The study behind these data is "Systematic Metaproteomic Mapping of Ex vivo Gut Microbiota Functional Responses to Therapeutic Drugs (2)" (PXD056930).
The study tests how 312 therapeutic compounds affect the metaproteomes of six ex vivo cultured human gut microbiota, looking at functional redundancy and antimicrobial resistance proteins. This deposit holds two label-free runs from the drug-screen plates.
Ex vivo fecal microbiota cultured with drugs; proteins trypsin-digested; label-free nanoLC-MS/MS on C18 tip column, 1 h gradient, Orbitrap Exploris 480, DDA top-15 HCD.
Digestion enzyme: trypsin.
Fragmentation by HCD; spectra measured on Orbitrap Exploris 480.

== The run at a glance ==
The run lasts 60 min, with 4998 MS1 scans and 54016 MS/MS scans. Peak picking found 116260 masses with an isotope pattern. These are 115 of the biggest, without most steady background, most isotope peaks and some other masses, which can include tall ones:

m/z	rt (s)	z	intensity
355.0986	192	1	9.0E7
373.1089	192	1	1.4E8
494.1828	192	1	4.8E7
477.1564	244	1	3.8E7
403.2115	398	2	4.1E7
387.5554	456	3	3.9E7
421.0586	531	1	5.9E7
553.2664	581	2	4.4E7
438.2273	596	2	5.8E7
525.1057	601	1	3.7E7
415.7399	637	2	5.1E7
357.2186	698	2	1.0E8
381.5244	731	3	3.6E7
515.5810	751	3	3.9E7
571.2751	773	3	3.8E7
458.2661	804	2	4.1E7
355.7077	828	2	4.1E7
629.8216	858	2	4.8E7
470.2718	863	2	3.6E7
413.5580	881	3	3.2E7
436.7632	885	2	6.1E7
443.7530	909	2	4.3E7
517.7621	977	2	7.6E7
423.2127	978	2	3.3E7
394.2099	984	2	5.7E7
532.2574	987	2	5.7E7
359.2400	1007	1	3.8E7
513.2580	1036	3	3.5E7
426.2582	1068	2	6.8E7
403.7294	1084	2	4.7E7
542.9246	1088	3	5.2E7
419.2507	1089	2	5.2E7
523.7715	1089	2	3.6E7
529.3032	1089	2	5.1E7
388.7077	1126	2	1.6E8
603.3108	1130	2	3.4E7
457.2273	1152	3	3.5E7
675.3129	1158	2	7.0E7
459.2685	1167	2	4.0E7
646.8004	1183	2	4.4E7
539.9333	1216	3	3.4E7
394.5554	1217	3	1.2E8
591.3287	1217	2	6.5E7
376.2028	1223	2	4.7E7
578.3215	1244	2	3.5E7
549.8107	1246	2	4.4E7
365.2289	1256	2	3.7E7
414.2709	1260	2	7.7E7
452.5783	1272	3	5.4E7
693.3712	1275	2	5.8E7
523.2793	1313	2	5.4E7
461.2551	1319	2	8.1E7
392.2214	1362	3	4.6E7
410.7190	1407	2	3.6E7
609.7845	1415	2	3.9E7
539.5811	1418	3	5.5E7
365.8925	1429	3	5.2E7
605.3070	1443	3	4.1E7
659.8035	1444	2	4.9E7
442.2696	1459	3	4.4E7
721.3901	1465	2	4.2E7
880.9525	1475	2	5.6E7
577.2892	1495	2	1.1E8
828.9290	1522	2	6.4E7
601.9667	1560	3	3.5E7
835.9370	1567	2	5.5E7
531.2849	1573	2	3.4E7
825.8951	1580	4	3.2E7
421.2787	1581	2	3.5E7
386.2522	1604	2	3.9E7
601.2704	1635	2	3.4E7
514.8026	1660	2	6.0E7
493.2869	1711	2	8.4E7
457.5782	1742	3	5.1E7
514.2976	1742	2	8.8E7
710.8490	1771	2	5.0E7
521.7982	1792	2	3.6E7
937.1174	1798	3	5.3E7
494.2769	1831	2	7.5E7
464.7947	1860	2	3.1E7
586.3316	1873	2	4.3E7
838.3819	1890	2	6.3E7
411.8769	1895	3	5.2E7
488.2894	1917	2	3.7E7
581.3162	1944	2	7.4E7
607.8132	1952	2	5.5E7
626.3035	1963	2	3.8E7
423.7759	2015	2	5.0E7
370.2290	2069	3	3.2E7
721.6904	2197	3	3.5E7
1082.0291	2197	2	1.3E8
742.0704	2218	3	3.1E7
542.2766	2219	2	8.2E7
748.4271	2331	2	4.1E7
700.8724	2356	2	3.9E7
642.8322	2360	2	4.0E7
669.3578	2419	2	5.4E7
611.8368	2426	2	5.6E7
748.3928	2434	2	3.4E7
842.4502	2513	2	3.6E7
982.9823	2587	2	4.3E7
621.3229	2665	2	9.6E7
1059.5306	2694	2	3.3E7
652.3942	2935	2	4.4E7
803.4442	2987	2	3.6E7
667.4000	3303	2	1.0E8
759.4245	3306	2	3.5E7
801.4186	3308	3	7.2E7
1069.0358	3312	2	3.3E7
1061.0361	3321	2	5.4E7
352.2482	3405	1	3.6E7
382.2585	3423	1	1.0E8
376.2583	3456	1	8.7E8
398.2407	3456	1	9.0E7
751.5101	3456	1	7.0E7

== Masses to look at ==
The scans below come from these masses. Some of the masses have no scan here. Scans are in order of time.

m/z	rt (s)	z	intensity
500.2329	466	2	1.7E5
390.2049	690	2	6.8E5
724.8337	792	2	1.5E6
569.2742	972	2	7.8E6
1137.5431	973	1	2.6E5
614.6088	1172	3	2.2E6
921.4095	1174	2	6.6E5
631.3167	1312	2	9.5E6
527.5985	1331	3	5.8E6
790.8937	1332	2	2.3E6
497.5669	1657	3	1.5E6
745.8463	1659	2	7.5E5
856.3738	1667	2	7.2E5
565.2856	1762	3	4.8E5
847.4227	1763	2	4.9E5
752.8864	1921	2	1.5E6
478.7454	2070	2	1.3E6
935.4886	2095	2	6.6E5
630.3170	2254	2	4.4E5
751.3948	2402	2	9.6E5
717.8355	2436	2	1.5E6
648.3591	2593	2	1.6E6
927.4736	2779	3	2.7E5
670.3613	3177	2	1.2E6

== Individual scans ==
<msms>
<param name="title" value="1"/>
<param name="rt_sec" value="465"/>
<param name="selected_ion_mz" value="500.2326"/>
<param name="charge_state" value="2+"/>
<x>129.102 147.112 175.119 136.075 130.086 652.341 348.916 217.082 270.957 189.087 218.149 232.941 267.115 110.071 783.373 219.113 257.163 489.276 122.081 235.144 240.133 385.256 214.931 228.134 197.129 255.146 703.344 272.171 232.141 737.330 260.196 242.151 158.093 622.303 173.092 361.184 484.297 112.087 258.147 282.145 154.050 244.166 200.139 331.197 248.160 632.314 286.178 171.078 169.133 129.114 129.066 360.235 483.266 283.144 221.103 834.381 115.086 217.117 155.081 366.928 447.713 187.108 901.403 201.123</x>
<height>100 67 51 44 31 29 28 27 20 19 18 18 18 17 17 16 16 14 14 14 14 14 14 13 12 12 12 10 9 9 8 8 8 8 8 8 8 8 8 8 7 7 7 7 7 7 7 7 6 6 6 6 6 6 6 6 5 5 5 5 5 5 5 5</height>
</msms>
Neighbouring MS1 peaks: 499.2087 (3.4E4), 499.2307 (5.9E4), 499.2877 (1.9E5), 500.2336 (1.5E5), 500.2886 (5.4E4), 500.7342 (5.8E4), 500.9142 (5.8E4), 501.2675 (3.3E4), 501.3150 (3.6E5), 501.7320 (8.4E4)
Fragment matches: {"y1 +R": 175.119, "y2 +G": 232.141, "y3 +E": 361.184, "y4 +K": 489.276, "y5 +Y": 652.341, "y6 +M": 783.373, "b2 +SE": 217.082, "y1-NH3": 158.093, "y7-H2O^2": 447.713, "a2": 189.087, "R-NH3 immonium": 112.087, "R immonium": 129.114, "Y immonium": 136.075}
Rank 1: SEMYKEGR - 99%

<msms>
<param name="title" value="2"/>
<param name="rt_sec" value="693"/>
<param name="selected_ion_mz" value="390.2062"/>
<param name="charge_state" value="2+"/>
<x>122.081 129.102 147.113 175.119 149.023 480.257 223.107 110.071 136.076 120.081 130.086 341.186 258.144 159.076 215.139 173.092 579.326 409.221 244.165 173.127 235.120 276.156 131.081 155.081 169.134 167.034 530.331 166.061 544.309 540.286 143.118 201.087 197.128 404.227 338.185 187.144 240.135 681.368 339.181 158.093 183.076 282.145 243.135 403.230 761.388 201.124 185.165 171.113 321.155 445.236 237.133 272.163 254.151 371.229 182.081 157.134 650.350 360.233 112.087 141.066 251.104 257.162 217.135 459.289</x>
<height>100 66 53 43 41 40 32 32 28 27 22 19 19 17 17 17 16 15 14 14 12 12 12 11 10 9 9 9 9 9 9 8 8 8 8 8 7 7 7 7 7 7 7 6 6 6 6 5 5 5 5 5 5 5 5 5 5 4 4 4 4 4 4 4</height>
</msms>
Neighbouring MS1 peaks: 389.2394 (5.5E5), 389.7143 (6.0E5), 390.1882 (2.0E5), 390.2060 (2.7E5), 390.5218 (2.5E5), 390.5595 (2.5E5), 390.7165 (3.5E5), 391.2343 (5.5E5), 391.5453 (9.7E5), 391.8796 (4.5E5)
Fragment matches: {"y1 +R": 175.119, "y2 +Y": 338.185, "y3 +A": 409.221, "y4 +A": 480.257, "y5 +V": 579.326, "b2 +EA": 201.087, "y1-NH3": 158.093, "y2-NH3": 321.155, "b2-H2O": 183.076, "b3-H2O": 282.145, "a2": 173.092, "a3": 272.163, "R-NH3 immonium": 112.087, "Y immonium": 136.076}
Rank 1: EAVAAYR - 99%

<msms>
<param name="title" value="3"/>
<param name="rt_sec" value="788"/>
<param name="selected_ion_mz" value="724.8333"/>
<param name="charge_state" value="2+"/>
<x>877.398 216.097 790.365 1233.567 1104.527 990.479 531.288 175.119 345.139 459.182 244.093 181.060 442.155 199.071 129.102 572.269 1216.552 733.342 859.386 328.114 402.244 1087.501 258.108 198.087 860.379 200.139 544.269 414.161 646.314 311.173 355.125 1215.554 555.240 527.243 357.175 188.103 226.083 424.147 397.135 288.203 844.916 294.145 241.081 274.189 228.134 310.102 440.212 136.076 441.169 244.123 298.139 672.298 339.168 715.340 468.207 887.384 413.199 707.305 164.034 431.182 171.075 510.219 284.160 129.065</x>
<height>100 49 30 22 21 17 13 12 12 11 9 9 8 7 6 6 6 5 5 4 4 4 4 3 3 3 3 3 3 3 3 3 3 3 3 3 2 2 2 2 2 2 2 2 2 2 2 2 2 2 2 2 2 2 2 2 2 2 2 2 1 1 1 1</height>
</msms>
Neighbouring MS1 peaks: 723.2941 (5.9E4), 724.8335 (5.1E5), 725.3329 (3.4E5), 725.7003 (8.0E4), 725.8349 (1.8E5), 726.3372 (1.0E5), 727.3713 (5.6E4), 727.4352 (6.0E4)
Fragment matches: {"y1 +R": 175.119, "y2 +V": 274.189, "y3 +Q": 402.244, "y4 +E": 531.288, "y5 +D": 646.314, "y6 +S": 733.342, "y7 +G": 790.365, "y8 +S": 877.398, "y9 +I": 990.479, "y10 +N": 1104.527, "y11 +E": 1233.567, "b2 +SQ": 216.097, "b3 +E": 345.139, "b4 +N": 459.182, "b5 +I": 572.269, "y6-H2O": 715.340, "y8-H2O": 859.386, "y8-NH3": 860.379, "y10-NH3": 1087.501, "y11-H2O": 1215.554, "y11-NH3": 1216.552, "b2-H2O": 198.087, "b2-NH3": 199.071, "b3-NH3": 328.114, "b4-H2O": 441.169, "b4-NH3": 442.155, "b5-NH3": 555.240, "a2": 188.103, "a5": 544.269, "internal NI-CO": 200.139, "internal EN-H2O": 226.083, "internal NI": 228.134, "internal EN": 244.093, "internal QE": 258.108, "internal ENI-H2O": 339.168, "internal ENI": 357.175}
Rank 1: SQENISGSDEQVR - 99%

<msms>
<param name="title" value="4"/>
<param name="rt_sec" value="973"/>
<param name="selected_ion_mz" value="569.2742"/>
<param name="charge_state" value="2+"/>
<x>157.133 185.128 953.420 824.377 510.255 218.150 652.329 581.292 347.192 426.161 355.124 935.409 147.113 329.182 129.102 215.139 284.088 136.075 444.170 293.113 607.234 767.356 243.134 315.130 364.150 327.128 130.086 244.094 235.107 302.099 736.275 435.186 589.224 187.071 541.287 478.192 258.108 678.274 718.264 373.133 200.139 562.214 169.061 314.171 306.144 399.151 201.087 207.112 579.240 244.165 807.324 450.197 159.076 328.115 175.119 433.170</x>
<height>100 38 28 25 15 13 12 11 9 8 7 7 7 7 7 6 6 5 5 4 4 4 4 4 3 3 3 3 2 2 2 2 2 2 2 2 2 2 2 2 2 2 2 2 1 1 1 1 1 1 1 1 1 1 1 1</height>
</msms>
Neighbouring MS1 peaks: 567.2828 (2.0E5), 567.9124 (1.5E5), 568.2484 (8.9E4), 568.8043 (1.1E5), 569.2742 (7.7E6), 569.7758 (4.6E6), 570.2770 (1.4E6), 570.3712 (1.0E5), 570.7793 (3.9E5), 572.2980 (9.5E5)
Fragment matches: {"y1 +K": 147.113, "y2 +A": 218.150, "y3 +E": 347.192, "y4 +Y": 510.255, "y5 +A": 581.292, "y6 +A": 652.329, "y7 +D": 767.356, "y8 +G": 824.377, "y9 +E": 953.420, "b2 +AL": 185.128, "b3 +E": 314.171, "y1-H2O": 129.102, "y1-NH3": 130.086, "y2-H2O": 200.139, "y3-H2O": 329.182, "y9-H2O": 935.409, "a2": 157.133, "internal EG-CO": 159.076, "internal EG-H2O": 169.061, "internal EG": 187.071, "internal EA": 201.087, "internal AY-CO": 207.112, "internal LE-CO": 215.139, "internal AY": 235.107, "internal LE": 243.134, "internal GDA": 244.094, "internal DAA": 258.108, "internal EGD-H2O": 284.088, "internal YE": 293.113, "internal EGD": 302.099, "internal AAY": 306.144, "internal GDAA": 315.130, "internal AYE": 364.150, "internal EGDA": 373.133, "internal AAYE": 435.186, "Y immonium": 136.075}
Rank 1: ALEGDAAYEAK - 99%

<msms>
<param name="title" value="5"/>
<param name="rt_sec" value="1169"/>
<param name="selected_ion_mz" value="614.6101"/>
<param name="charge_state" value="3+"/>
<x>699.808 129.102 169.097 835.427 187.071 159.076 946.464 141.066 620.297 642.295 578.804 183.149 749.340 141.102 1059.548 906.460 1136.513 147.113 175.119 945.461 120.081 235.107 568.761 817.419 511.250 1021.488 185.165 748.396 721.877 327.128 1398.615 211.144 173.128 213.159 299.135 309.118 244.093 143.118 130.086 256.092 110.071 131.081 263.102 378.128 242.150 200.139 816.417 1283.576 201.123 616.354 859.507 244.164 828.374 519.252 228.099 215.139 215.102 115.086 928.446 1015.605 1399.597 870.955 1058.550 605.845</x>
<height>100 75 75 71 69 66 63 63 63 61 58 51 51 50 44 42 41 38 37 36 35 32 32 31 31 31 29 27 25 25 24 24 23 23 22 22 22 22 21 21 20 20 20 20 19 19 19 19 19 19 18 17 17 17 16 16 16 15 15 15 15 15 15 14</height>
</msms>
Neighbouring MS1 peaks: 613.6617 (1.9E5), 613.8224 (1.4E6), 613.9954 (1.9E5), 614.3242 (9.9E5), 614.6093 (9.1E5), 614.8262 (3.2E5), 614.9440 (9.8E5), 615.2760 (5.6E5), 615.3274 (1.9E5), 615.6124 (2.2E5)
Fragment matches: {"y1 +R": 175.119, "y4 +ENT": 519.252, "y5 +T": 620.297, "y6 +K": 748.396, "y7 +S": 835.427, "y13^2": 749.340, "y15^2 +GT": 828.374, "b2 +AD": 187.071, "b3 +G": 244.093, "y7-H2O": 817.419, "b4-H2O": 327.128, "a2": 159.076, "internal DFD": 378.128, "F immonium": 120.081}
Rank 1: ADGTIDFDDGSKTENTR - 99%

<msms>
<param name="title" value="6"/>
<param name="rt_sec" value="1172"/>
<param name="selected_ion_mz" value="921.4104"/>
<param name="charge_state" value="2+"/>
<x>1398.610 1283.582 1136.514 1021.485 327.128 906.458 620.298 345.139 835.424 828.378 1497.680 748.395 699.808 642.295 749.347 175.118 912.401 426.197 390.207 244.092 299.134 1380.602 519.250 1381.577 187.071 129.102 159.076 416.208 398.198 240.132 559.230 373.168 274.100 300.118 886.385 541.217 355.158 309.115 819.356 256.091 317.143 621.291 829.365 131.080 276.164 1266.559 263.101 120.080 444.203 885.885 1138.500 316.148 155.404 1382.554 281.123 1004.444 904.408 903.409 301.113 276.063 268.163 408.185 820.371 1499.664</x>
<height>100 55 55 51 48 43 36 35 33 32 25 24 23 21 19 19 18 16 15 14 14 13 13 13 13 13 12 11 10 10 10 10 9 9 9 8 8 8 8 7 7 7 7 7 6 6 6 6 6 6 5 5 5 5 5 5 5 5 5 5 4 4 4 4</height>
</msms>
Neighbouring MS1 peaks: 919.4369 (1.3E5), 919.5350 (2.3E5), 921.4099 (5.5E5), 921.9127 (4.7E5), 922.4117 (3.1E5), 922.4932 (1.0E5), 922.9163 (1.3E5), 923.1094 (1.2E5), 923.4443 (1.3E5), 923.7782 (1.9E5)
Same neutral mass as scan 5, in a different charge state and at about the same time. Recurring here: scan 5's b3, y1, y4, y5, y6, y7, y13^2 and y15^2.
Fragment matches: {"y1 +R": 175.118, "y2 +T": 276.164, "y3 +N": 390.207, "y4 +E": 519.250, "y5 +T": 620.298, "y6 +K": 748.395, "y7 +S": 835.424, "y13": 1497.680, "y13^2": 749.347, "y15^2 +GT": 828.378, "y16^2 +D": 885.885, "b2 +AD": 187.071, "b3 +G": 244.092, "b4 +T": 345.139, "b4-H2O": 327.128, "a2": 159.076, "a4": 317.143, "precursor-H2O^2": 912.401, "internal DGT-H2O": 256.091, "internal DGT": 274.100, "F immonium": 120.080, "y16^2+i": 886.385}
Rank 1: ADGTIDFDDGSKTENTR - 99%

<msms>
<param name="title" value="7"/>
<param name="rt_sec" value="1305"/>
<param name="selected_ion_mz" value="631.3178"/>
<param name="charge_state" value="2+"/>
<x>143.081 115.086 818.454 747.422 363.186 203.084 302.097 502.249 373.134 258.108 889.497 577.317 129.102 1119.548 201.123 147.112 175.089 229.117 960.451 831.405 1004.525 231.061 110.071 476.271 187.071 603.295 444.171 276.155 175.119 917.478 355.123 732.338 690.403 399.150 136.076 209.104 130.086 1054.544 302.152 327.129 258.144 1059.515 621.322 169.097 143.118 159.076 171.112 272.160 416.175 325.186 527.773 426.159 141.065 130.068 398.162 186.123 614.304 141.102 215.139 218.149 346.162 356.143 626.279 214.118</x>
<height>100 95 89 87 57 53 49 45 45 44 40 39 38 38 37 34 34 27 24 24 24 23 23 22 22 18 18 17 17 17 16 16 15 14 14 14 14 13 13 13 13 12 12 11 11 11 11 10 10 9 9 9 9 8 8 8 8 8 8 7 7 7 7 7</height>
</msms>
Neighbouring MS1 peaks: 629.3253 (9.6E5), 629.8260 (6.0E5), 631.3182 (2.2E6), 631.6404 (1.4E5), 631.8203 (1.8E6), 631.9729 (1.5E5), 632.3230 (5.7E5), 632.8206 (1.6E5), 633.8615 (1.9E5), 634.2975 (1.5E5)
Fragment matches: {"y1 +K": 147.112, "y2 +E": 276.155, "y3 +S": 363.186, "y4 +I": 476.271, "y5 +T": 577.317, "y6 +L": 690.403, "y7 +G": 747.422, "y8 +A": 818.454, "y9 +A": 889.497, "y10 +D": 1004.525, "y11 +D": 1119.548, "b2 +AA": 143.081, "b3 +D": 258.108, "b4 +D": 373.134, "b5 +A": 444.171, "y1-H2O": 129.102, "y1-NH3": 130.086, "y2-H2O": 258.144, "y3-NH3": 346.162, "b4-H2O": 355.123, "b5-H2O": 426.159, "a2": 115.086, "a5": 416.175, "internal GL-CO": 143.118, "internal AD-CO": 159.076, "internal GL": 171.112, "internal AD": 187.071, "internal IS": 201.123, "internal LT": 215.139, "internal DD": 231.061, "internal GLT": 272.160, "internal ADD": 302.097}
Rank 1: AADDAAGLTISEK - 99%

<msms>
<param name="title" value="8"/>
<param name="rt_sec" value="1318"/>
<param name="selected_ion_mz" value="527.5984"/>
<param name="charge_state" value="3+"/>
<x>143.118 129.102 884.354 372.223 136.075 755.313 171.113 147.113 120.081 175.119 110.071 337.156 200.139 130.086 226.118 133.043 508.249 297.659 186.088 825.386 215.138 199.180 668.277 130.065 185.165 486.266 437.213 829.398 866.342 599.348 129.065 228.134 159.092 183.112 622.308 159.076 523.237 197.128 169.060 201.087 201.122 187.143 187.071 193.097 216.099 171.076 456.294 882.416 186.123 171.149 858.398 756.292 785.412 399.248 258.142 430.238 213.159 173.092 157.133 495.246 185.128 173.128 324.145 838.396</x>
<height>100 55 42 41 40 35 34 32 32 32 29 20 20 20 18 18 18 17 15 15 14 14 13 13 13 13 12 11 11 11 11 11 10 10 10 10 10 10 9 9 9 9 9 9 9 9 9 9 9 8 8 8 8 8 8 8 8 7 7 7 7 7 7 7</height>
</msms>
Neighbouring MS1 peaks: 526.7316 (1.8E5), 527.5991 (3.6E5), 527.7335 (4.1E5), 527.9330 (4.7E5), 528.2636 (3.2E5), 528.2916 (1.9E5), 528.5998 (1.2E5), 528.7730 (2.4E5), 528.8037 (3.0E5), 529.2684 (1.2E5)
Fragment matches: {"y1 +K": 147.113, "y3 +PQ": 372.223, "y4 +N": 486.266, "y5 +L": 599.348, "y7 +GE": 785.412, "b4": 523.237, "b5 +V": 622.308, "y1-H2O": 129.102, "y1-NH3": 130.086, "y2-NH3": 258.142, "a4": 495.246, "H immonium": 110.071, "W immonium": 159.092}
Rank 1: AQHWVSSGELNPQK - 99%

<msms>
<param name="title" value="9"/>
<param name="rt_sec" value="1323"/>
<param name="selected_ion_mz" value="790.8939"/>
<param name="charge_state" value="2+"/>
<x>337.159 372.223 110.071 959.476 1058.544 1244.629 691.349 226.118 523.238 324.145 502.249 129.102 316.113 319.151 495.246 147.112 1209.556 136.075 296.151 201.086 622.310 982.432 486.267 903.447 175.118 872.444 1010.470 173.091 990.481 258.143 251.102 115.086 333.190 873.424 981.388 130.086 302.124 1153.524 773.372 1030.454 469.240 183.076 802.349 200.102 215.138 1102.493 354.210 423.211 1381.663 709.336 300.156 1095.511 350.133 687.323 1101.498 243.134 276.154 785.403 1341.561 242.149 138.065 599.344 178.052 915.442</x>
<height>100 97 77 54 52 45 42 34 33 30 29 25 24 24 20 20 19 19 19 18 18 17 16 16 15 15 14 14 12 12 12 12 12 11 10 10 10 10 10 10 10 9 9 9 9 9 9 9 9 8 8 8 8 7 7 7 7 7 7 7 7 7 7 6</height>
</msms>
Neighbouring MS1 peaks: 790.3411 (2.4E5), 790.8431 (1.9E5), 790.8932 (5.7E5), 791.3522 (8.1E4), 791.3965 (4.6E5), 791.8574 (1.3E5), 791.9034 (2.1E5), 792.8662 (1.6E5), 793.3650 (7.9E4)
The same neutral mass as scan 8, in a different charge state and at about the same time. Shared peaks include that scan's b4, b5, y1, y3, y4, y5 and y7.
Fragment matches: {"y1 +K": 147.112, "y3 +PQ": 372.223, "y4 +N": 486.267, "y5 +L": 599.344, "y7 +GE": 785.403, "y8 +S": 872.444, "y9 +S": 959.476, "y10 +V": 1058.544, "y11 +W": 1244.629, "y12 +H": 1381.663, "y12^2": 691.349, "b2 +AQ": 200.102, "b3 +H": 337.159, "b4 +W": 523.238, "b5 +V": 622.310, "b6 +S": 709.336, "b9 +SGE": 982.432, "b10 +L": 1095.511, "b11 +N": 1209.556, "y1-H2O": 129.102, "y1-NH3": 130.086, "y2-NH3": 258.143, "y3-H2O": 354.210, "y4-NH3": 469.240, "b2-NH3": 183.076, "b3-H2O": 319.151, "a4": 495.246, "internal EL-CO": 215.138, "internal PQ": 226.118, "internal EL": 243.134, "internal HW-CO": 296.151, "internal GEL": 300.156, "internal HW": 324.145, "internal HWV": 423.211, "H immonium": 110.071}
Rank 1: AQHWVSSGELNPQK - 99%

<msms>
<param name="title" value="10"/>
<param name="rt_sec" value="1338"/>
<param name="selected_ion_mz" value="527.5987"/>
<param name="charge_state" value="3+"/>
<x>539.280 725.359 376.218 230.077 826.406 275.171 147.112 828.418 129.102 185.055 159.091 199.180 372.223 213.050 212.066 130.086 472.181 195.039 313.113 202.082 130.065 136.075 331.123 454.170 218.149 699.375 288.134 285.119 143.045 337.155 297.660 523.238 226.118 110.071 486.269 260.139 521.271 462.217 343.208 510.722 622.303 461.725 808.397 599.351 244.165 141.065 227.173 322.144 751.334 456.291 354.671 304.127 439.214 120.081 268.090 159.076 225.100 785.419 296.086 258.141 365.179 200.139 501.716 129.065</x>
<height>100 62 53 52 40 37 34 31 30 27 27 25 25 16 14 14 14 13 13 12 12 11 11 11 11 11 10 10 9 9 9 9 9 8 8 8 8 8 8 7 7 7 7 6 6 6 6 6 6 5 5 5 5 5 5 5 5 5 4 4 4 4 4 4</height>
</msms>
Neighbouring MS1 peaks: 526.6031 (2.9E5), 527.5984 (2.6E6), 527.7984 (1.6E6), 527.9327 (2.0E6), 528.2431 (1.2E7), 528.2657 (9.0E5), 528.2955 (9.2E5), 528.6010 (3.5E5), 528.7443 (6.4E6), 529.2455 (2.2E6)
The same precursor as scan 8 and at about the same time. Recurring here: that scan's b4, b5, y1, y3, y4, y5 and y7.
Fragment matches: {"y1 +K": 147.112, "y2 +Q": 275.171, "y3 +P": 372.223, "y4 +N": 486.269, "y5 +L": 599.351, "y7 +GE": 785.419, "b3 +AQH": 337.155, "b4 +W": 523.238, "b5 +V": 622.303, "y1-H2O": 129.102, "y1-NH3": 130.086, "y2-NH3": 258.141, "y10-NH3^2": 521.271, "H immonium": 110.071, "W immonium": 159.091}
Rank 1: AQHWVSSGELNPQK - 99%
Probable co-eluting peptide: DNTWYTGAK/2 at m/z 528.24, with y2 218.149, b2 230.077, b3 331.123, y4 376.218, y5 539.280, y6 725.359, y7 826.406

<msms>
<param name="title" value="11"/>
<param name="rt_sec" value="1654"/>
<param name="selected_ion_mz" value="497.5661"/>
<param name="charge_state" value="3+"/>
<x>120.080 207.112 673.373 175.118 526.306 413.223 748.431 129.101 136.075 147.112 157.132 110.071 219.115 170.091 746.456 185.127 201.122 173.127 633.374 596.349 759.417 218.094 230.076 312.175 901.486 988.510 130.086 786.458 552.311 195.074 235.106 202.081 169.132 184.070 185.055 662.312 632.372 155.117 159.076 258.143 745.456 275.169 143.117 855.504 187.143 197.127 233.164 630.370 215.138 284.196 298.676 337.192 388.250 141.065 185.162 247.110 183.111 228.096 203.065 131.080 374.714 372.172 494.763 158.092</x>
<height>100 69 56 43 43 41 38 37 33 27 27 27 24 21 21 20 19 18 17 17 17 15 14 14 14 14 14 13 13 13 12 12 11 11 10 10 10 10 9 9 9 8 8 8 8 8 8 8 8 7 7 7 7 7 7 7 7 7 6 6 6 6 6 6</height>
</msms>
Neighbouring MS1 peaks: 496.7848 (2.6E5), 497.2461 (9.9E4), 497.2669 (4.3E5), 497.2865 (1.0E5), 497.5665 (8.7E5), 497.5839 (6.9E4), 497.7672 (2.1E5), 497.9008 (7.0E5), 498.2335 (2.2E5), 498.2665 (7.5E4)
Fragment matches: {"y1 +R": 175.118, "y2 +H": 312.175, "y3 +T": 413.223, "y4 +L": 526.306, "y5 +F": 673.373, "y5^2": 337.192, "y6 +I": 786.458, "y7 +D": 901.486, "y8 +S": 988.510, "y8^2": 494.763, "b2 +ND": 230.076, "y1-NH3": 158.092, "a2": 202.081, "H immonium": 110.071, "F immonium": 120.080}
Rank 1: NDDGTSDIFLTHR - 99%

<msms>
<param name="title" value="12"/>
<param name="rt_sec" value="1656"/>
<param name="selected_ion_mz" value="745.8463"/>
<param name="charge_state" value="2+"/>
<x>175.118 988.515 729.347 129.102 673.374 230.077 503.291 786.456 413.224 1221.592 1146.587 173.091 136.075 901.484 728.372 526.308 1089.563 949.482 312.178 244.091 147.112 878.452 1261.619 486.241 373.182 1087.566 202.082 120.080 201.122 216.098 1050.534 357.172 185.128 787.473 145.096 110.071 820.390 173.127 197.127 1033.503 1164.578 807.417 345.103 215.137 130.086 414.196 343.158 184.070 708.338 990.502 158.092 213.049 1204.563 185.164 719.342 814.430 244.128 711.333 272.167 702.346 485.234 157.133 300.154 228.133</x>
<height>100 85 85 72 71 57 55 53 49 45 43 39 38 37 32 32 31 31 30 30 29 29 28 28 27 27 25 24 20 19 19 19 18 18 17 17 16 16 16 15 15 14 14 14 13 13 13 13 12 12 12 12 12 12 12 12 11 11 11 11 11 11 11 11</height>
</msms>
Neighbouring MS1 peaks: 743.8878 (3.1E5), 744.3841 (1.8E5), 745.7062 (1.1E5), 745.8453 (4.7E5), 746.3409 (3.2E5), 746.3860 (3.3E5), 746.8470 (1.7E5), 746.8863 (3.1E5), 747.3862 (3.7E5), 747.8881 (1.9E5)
Same neutral mass as scan 11, in a different charge state and at about the same time. The peaks in common include that scan's y1, y2, y3, y4, y5, y6, y7 and y8.
Fragment matches: {"y1 +R": 175.118, "y2 +H": 312.178, "y3 +T": 413.224, "y4 +L": 526.308, "y5 +F": 673.374, "y6 +I": 786.456, "y7 +D": 901.484, "y8 +S": 988.515, "y9 +T": 1089.563, "y10 +G": 1146.587, "y11 +D": 1261.619, "b2 +ND": 230.077, "b3 +D": 345.103, "y1-NH3": 158.092, "b2-NH3": 213.049, "a2": 202.082, "internal LT-H2O": 197.127, "internal LT": 215.137, "H immonium": 110.071, "F immonium": 120.080}
Rank 1: NDDGTSDIFLTHR - 99%

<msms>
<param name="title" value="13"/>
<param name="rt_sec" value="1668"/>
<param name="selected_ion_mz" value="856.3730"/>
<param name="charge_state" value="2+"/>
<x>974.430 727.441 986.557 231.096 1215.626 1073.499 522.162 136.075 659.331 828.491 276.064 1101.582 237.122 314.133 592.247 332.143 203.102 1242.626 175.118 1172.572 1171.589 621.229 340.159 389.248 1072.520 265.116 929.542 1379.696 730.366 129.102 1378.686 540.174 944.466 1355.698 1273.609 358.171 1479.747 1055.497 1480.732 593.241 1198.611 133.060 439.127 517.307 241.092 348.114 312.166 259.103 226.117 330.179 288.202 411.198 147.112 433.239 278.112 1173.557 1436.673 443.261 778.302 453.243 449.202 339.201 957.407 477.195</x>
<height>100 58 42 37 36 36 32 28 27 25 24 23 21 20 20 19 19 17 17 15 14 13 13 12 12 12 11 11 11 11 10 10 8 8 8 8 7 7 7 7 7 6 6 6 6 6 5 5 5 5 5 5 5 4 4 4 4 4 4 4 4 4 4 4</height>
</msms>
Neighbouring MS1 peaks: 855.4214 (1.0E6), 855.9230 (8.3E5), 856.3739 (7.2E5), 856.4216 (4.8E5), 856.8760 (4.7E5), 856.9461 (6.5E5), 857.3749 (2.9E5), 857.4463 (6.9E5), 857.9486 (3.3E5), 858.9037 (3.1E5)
Fragment matches: {"y1 +R": 175.118, "y5": 592.247, "y7 +AD": 778.302, "y9 +PV": 974.430, "y10 +V": 1073.499, "y11 +V": 1172.572, "y12 +T": 1273.609, "y13 +Y": 1436.673, "b2 +DC(cam)": 276.064, "b3 +Y": 439.127, "b4 +T": 540.174, "y9-NH3": 957.407, "y10-H2O": 1055.497, "b4-H2O": 522.162, "b5-H2O": 621.229, "Y immonium": 136.075}
Rank 1: DC(cam)YTVVPVADGEC(cam)AR - 99%
Probable co-eluting peptide: TETYNDGTTPLQTIR/2 at m/z 855.42, with b2 231.096, y2 288.202, b3 332.143, y3 389.248, y4 517.307, y6 727.441, y7 828.491, y8 929.542, y9 986.557, y10 1101.582, y11 1215.626, y12 1378.686

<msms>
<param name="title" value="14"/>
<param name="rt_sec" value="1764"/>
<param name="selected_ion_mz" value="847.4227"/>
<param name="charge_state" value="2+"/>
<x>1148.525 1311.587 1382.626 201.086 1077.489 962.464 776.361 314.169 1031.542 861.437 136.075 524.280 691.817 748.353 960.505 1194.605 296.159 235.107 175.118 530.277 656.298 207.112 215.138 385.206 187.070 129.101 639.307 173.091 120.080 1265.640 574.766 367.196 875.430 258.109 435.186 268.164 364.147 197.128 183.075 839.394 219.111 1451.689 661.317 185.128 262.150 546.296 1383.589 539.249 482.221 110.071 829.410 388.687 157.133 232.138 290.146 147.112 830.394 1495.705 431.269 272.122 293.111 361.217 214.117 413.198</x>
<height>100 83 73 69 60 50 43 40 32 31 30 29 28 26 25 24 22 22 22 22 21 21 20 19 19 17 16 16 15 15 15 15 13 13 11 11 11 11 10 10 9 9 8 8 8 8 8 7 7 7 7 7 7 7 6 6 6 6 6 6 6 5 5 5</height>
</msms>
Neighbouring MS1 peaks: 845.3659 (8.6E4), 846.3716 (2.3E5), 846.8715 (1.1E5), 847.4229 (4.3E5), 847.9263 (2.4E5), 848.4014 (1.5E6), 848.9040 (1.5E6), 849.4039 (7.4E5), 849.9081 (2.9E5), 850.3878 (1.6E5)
Fragment matches: {"y1 +R": 175.118, "y3 +QK": 431.269, "y4 +D": 546.296, "y5 +D": 661.317, "y6 +S": 748.353, "y7 +L": 861.437, "y8 +V": 960.505, "y9 +A": 1031.542, "y10 +Y": 1194.605, "y11 +A": 1265.640, "b5-H2O": 482.221, "a2": 215.138, "internal GEA": 258.109, "internal EAY": 364.147, "internal EAYA": 435.186, "Y immonium": 136.075}
Rank 1: EIGEAYAVLSDDQKR - 99%
Probable co-eluting peptide: EAIAYADSVHDYVSR/2 at m/z 848.40, with b2 201.086, y2 262.150, b3 314.169, y3 361.217, b4 385.206, y4 524.280, y5 639.307, y6 776.361, y7 875.430, y8 962.464, y9 1077.489, y10 1148.525, y11 1311.587, y12 1382.626, y13 1495.705

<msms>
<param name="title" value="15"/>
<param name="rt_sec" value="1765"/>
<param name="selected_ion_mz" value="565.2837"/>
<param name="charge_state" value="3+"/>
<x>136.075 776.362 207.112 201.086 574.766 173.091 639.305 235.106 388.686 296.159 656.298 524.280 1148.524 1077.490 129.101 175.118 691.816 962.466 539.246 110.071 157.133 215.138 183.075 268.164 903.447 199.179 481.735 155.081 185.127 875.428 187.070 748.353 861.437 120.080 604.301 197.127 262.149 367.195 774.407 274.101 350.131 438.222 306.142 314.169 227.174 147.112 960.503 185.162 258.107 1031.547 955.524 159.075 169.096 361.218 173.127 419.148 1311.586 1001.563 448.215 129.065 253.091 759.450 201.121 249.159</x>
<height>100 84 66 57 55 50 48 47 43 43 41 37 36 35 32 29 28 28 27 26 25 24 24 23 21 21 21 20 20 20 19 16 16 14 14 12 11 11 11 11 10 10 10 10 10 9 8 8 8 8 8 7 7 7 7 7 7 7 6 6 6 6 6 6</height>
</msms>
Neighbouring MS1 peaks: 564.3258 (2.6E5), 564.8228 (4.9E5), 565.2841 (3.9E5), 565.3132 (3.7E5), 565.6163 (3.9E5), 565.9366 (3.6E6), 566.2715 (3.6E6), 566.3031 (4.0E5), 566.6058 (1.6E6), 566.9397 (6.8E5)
Same neutral mass as scan 14, in a different charge state and at about the same time. Shared peaks include scan 14's y1, y6, y7, y8 and y9.
Fragment matches: {"y1 +R": 175.118, "y6": 748.353, "y7 +L": 861.437, "y8 +V": 960.503, "y9 +A": 1031.547, "a2": 215.138, "Y immonium": 136.075}
Rank 1: EIGEAYAVLSDDQKR - 90%
Probable co-eluting peptide: EAIAYADSVHDYVSR/3 at m/z 565.94, with b2 201.086, y2 262.149, b3 314.169, y3 361.218, y4 524.280, y5 639.305, y6 776.362, y7 875.428, y8 962.466, y9 1077.490, y10 1148.524, y11 1311.586

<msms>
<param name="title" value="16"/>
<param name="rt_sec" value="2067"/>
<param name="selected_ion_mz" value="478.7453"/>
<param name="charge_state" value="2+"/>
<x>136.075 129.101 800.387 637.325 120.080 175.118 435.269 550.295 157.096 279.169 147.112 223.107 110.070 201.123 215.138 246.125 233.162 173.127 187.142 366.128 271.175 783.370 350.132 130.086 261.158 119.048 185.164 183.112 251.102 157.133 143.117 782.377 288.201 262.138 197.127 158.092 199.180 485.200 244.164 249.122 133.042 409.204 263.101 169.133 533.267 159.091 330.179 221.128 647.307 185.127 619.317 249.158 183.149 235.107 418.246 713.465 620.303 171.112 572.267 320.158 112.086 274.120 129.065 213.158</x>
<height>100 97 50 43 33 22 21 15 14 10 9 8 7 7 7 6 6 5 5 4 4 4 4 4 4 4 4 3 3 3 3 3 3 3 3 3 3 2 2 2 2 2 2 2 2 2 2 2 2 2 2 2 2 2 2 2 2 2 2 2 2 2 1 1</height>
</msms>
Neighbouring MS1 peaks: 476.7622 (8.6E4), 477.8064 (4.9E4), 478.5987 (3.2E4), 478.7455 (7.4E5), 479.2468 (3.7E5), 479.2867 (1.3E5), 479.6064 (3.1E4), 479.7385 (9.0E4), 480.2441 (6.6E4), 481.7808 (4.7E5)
Fragment matches: {"y1 +R": 175.118, "y2 +L": 288.201, "y3 +F": 435.269, "y4 +D": 550.295, "y5 +S": 637.325, "y6 +Y": 800.387, "b2 +GV": 157.096, "b3 +Y": 320.158, "y1-NH3": 158.092, "y2-NH3": 271.175, "y3-NH3": 418.246, "y4-NH3": 533.267, "y5-H2O": 619.317, "y5-NH3": 620.303, "a2": 129.101, "internal YS-CO": 223.107, "internal FL-CO": 233.162, "internal DF-CO": 235.107, "internal YS": 251.102, "internal FL": 261.158, "internal DF": 263.101, "internal SDF": 350.132, "internal YSD": 366.128, "R-NH3 immonium": 112.086, "F immonium": 120.080, "Y immonium": 136.075}
Rank 1: GVYSDFLR - 99%

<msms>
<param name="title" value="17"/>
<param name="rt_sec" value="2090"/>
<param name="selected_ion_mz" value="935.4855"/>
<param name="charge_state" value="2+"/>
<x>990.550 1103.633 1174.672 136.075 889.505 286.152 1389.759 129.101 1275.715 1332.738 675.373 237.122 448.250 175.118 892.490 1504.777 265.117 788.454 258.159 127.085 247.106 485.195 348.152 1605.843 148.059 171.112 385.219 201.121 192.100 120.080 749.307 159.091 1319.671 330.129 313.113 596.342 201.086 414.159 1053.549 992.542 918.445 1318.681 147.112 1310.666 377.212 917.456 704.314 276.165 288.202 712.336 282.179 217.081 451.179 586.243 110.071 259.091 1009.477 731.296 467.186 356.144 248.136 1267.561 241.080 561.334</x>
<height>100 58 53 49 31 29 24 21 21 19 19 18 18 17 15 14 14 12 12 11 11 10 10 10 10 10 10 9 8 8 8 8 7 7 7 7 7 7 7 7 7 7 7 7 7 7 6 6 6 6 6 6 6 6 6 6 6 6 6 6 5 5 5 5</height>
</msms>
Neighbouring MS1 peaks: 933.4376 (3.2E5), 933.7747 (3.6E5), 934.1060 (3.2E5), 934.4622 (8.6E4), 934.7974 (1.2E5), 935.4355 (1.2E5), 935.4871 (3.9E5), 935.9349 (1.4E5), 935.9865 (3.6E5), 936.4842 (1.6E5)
Fragment matches: {"y1 +R": 175.118, "y2 +T": 276.165, "y3 +T": 377.212, "y4 +A": 448.250, "y5 +I": 561.334, "y6 +N": 675.373, "y7 +L": 788.454, "y8 +T": 889.505, "y9 +T": 990.550, "y10 +I": 1103.633, "y11 +A": 1174.672, "y12 +T": 1275.715, "y13 +G": 1332.738, "y14 +G": 1389.759, "y15 +D": 1504.777, "y16 +T": 1605.843, "b2 +YT": 265.117, "b2-H2O": 247.106, "b3-H2O": 348.152, "b8-H2O": 749.307, "a2": 237.122, "internal TD": 217.081, "Y immonium": 136.075}
Rank 1: YTTDGGTAITTLNIATTR - 99%

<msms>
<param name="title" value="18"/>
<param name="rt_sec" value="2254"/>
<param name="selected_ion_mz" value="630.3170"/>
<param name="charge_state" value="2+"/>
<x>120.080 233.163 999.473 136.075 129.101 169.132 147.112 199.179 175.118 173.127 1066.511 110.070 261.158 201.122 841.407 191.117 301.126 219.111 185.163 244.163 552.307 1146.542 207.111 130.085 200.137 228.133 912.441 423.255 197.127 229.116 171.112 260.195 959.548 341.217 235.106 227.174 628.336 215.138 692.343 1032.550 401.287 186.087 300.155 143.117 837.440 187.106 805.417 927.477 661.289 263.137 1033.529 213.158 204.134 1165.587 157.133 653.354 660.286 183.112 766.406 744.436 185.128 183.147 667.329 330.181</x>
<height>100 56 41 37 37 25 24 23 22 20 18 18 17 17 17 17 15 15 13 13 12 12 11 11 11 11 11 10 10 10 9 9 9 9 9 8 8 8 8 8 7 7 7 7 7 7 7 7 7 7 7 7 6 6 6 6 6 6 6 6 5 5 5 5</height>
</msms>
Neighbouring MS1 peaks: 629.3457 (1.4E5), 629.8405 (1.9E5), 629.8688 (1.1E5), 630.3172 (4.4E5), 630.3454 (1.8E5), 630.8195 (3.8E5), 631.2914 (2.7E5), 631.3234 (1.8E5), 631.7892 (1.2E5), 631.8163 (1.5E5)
Fragment matches: {"y1 +K": 147.112, "y2 +L": 260.195, "y3 +Y": 423.255, "y5 +TE": 653.354, "y7 +GM": 841.407, "y8 +A": 912.441, "y9 +S": 999.473, "y10 +F": 1146.542, "b2 +IF": 261.158, "y1-H2O": 129.101, "y1-NH3": 130.085, "b3-H2O": 330.181, "a2": 233.163, "internal FS-CO": 207.111, "internal FS": 235.106, "F immonium": 120.080, "Y immonium": 136.075}
Rank 1: IFSAGMTEYLK - 99%

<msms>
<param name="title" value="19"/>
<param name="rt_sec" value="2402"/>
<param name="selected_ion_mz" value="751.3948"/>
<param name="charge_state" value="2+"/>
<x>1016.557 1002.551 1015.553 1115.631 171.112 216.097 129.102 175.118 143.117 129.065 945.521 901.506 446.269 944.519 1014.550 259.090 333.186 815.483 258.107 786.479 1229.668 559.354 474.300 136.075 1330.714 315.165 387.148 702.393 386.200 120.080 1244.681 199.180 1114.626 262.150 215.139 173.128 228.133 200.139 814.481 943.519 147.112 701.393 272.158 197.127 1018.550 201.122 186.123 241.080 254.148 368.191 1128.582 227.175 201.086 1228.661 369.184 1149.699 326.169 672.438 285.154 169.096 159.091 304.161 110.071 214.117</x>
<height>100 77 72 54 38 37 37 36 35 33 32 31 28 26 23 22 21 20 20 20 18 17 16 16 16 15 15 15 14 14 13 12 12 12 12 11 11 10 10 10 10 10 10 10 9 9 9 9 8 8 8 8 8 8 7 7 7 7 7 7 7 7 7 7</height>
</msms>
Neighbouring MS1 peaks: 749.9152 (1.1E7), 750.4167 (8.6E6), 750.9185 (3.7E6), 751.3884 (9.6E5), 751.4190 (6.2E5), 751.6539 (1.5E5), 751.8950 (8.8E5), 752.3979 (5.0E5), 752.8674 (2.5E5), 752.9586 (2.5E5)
Fragment matches: {"y1 +R": 175.118, "y2 +S": 262.150, "y3 +A": 333.186, "y4 +L": 446.269, "y5 +I": 559.354, "y6 +L": 672.438, "y7 +N": 786.479, "y8 +D": 901.506, "y9 +T": 1002.551, "y10 +L": 1115.631, "y11 +E": 1244.681, "b2 +GA": 129.065, "b3 +E": 258.107, "b4 +E": 387.148, "internal LAS-H2O": 254.148, "internal LAS": 272.158}
Rank 1: GAEELTDNLILASR - 99%

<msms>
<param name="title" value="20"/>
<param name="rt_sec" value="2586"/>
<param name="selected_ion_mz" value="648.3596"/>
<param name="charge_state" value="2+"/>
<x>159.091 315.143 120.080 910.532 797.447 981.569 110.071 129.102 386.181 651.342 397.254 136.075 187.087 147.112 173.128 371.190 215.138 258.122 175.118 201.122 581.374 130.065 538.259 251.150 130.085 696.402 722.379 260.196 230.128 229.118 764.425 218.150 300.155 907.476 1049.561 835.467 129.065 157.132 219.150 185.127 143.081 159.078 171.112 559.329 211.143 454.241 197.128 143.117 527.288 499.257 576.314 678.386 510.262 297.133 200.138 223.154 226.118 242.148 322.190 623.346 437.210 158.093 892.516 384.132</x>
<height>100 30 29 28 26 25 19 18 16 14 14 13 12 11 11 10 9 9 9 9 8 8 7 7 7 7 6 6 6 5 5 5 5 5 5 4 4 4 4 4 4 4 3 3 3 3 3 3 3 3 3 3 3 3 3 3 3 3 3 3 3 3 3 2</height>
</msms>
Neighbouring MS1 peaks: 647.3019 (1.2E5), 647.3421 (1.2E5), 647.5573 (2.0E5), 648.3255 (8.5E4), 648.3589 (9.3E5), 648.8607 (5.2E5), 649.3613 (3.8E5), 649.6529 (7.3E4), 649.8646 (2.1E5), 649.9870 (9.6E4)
Fragment matches: {"y1 +K": 147.112, "y2 +I": 260.196, "y3 +H": 397.254, "y5 +AL": 581.374, "y6 +D": 696.402, "y7 +T": 797.447, "y8 +L": 910.532, "y9 +A": 981.569, "b2 +GA": 129.065, "b3 +W": 315.143, "b4 +A": 386.181, "y1-H2O": 129.102, "y1-NH3": 130.085, "y6-H2O": 678.386, "y8-H2O": 892.516, "b3-H2O": 297.133, "internal AL-CO": 157.132, "internal AL": 185.127, "internal LT-H2O": 197.128, "internal LT": 215.138, "internal LH-CO": 223.154, "internal AW-CO": 230.128, "internal LH": 251.150, "internal AW": 258.122, "internal DAL": 300.155, "internal DALH": 437.210, "H immonium": 110.071, "W immonium": 159.091}
Rank 1: GAWALTDALHIK - 80% or GAWALTDALHLK - 15%

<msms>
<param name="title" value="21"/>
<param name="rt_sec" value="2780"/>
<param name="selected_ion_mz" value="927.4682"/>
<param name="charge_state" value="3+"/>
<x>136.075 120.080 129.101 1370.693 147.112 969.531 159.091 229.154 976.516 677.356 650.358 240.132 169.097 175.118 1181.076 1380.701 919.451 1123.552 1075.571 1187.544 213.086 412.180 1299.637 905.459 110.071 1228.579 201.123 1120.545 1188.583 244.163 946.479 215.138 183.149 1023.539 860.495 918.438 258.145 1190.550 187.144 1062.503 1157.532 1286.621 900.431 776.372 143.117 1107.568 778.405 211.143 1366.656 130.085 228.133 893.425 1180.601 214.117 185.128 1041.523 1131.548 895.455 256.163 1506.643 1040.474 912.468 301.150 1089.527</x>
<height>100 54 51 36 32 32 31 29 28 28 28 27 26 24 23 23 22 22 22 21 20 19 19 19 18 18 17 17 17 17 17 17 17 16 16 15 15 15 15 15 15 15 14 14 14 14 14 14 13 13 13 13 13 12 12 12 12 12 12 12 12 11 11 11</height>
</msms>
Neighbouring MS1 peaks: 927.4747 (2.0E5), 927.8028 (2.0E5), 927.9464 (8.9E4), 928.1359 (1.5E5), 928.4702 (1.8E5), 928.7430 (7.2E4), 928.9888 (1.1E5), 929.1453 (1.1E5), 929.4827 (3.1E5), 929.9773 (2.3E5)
Fragment matches: {"y1 +K": 147.112, "y6": 677.356, "y7 +T": 778.405, "y8 +D": 893.425, "y9 +M(ox)": 1040.474, "y10 +F": 1187.544, "y11 +V": 1286.621, "b9": 969.531, "b13": 1380.701, "y1-H2O": 129.101, "y1-NH3": 130.085, "b21-NH3^2": 1120.545, "internal GVV": 256.163, "internal PDAQ": 412.180, "F immonium": 120.080}
Rank 1: DRVLGVVTEPDAQIVFM(ox)DTPGFQTK selected as M+1 - 90%

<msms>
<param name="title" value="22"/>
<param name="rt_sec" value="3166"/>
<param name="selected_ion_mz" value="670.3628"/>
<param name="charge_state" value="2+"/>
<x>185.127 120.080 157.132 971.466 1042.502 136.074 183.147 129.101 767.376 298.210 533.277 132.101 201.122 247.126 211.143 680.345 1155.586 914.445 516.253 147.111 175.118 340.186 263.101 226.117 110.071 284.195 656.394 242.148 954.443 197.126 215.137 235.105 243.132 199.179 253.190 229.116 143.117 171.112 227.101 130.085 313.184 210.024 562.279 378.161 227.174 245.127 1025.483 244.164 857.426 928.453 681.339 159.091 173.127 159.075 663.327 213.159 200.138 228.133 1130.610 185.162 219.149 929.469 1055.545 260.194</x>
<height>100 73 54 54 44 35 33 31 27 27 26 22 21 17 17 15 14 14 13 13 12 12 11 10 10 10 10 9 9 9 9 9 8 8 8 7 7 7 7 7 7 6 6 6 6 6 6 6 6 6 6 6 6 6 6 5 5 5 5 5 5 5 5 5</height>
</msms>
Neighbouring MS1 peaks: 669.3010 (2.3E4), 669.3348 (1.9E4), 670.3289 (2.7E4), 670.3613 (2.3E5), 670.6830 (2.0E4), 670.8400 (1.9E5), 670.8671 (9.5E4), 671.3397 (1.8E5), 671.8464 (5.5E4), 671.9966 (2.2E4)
Fragment matches: {"y4": 533.277, "y5 +F": 680.345, "y6 +S": 767.376, "y7 +F": 914.445, "y8 +G": 971.466, "y9 +A": 1042.502, "y10 +L": 1155.586, "b2 +AL": 185.127, "b3 +L": 298.210, "y4-NH3": 516.253, "y8-NH3": 954.443, "y9-NH3": 1025.483, "a2": 157.132, "internal LL-CO": 199.179, "internal LL": 227.174, "internal FS": 235.105, "internal LAG": 242.148, "internal FP": 245.127, "F immonium": 120.080}
Rank 1: ALLAGFSFPFRN - 99%

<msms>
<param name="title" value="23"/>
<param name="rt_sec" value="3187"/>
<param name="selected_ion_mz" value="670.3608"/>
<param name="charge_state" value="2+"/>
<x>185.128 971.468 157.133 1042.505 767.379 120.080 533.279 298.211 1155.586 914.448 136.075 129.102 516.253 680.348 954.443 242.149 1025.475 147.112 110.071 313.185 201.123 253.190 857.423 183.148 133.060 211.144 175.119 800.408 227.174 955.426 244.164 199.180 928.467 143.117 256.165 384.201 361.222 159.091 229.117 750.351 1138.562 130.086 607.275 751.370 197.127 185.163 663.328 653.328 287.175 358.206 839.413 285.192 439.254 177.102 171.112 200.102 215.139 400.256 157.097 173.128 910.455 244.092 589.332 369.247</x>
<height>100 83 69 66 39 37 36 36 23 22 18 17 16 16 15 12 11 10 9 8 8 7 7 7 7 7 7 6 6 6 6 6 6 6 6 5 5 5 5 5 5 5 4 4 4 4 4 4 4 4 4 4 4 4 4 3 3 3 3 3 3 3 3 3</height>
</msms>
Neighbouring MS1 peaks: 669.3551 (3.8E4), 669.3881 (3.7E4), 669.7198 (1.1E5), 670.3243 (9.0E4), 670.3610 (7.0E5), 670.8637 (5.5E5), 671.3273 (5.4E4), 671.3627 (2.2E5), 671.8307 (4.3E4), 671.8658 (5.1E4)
The same precursor as scan 22 and at about the same time. Recurring here: scan 22's b3, y4, y5, y6, y7, y8, y9 and y10.
Fragment matches: {"y1 +N": 133.060, "y4 +PFR": 533.279, "y5 +F": 680.348, "y6 +S": 767.379, "y7 +F": 914.448, "y8 +G": 971.468, "y9 +A": 1042.505, "y10 +L": 1155.586, "b2 +AL": 185.128, "b3 +L": 298.211, "b4 +A": 369.247, "y4-NH3": 516.253, "y6-NH3": 750.351, "y8-NH3": 954.443, "y9-NH3": 1025.475, "y10-NH3": 1138.562, "a2": 157.133, "internal LL-CO": 199.180, "internal LL": 227.174, "internal LAG": 242.149, "F immonium": 120.080}
Rank 1: ALLAGFSFPFRN - 99%

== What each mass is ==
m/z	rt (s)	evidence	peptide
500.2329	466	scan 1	SEMYKEGR
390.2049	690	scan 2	EAVAAYR
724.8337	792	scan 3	SQENISGSDEQVR
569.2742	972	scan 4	ALEGDAAYEAK
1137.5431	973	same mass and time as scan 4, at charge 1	ALEGDAAYEAK
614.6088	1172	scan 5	ADGTIDFDDGSKTENTR
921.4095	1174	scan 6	ADGTIDFDDGSKTENTR
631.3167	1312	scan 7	AADDAAGLTISEK
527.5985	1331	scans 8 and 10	AQHWVSSGELNPQK
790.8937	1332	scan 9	AQHWVSSGELNPQK
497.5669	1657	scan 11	NDDGTSDIFLTHR
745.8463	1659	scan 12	NDDGTSDIFLTHR
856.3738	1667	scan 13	DC(cam)YTVVPVADGEC(cam)AR
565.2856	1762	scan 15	EIGEAYAVLSDDQKR
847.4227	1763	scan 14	EIGEAYAVLSDDQKR
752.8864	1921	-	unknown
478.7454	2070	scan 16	GVYSDFLR
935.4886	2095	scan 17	YTTDGGTAITTLNIATTR
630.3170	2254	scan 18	IFSAGMTEYLK
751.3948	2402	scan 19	GAEELTDNLILASR
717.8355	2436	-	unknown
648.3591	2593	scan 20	GAWALTDALHIK (I or L uncertain)
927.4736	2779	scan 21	DRVLGVVTEPDAQIVFM(ox)DTPGFQTK selected as M+1
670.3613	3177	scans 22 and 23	ALLAGFSFPFRN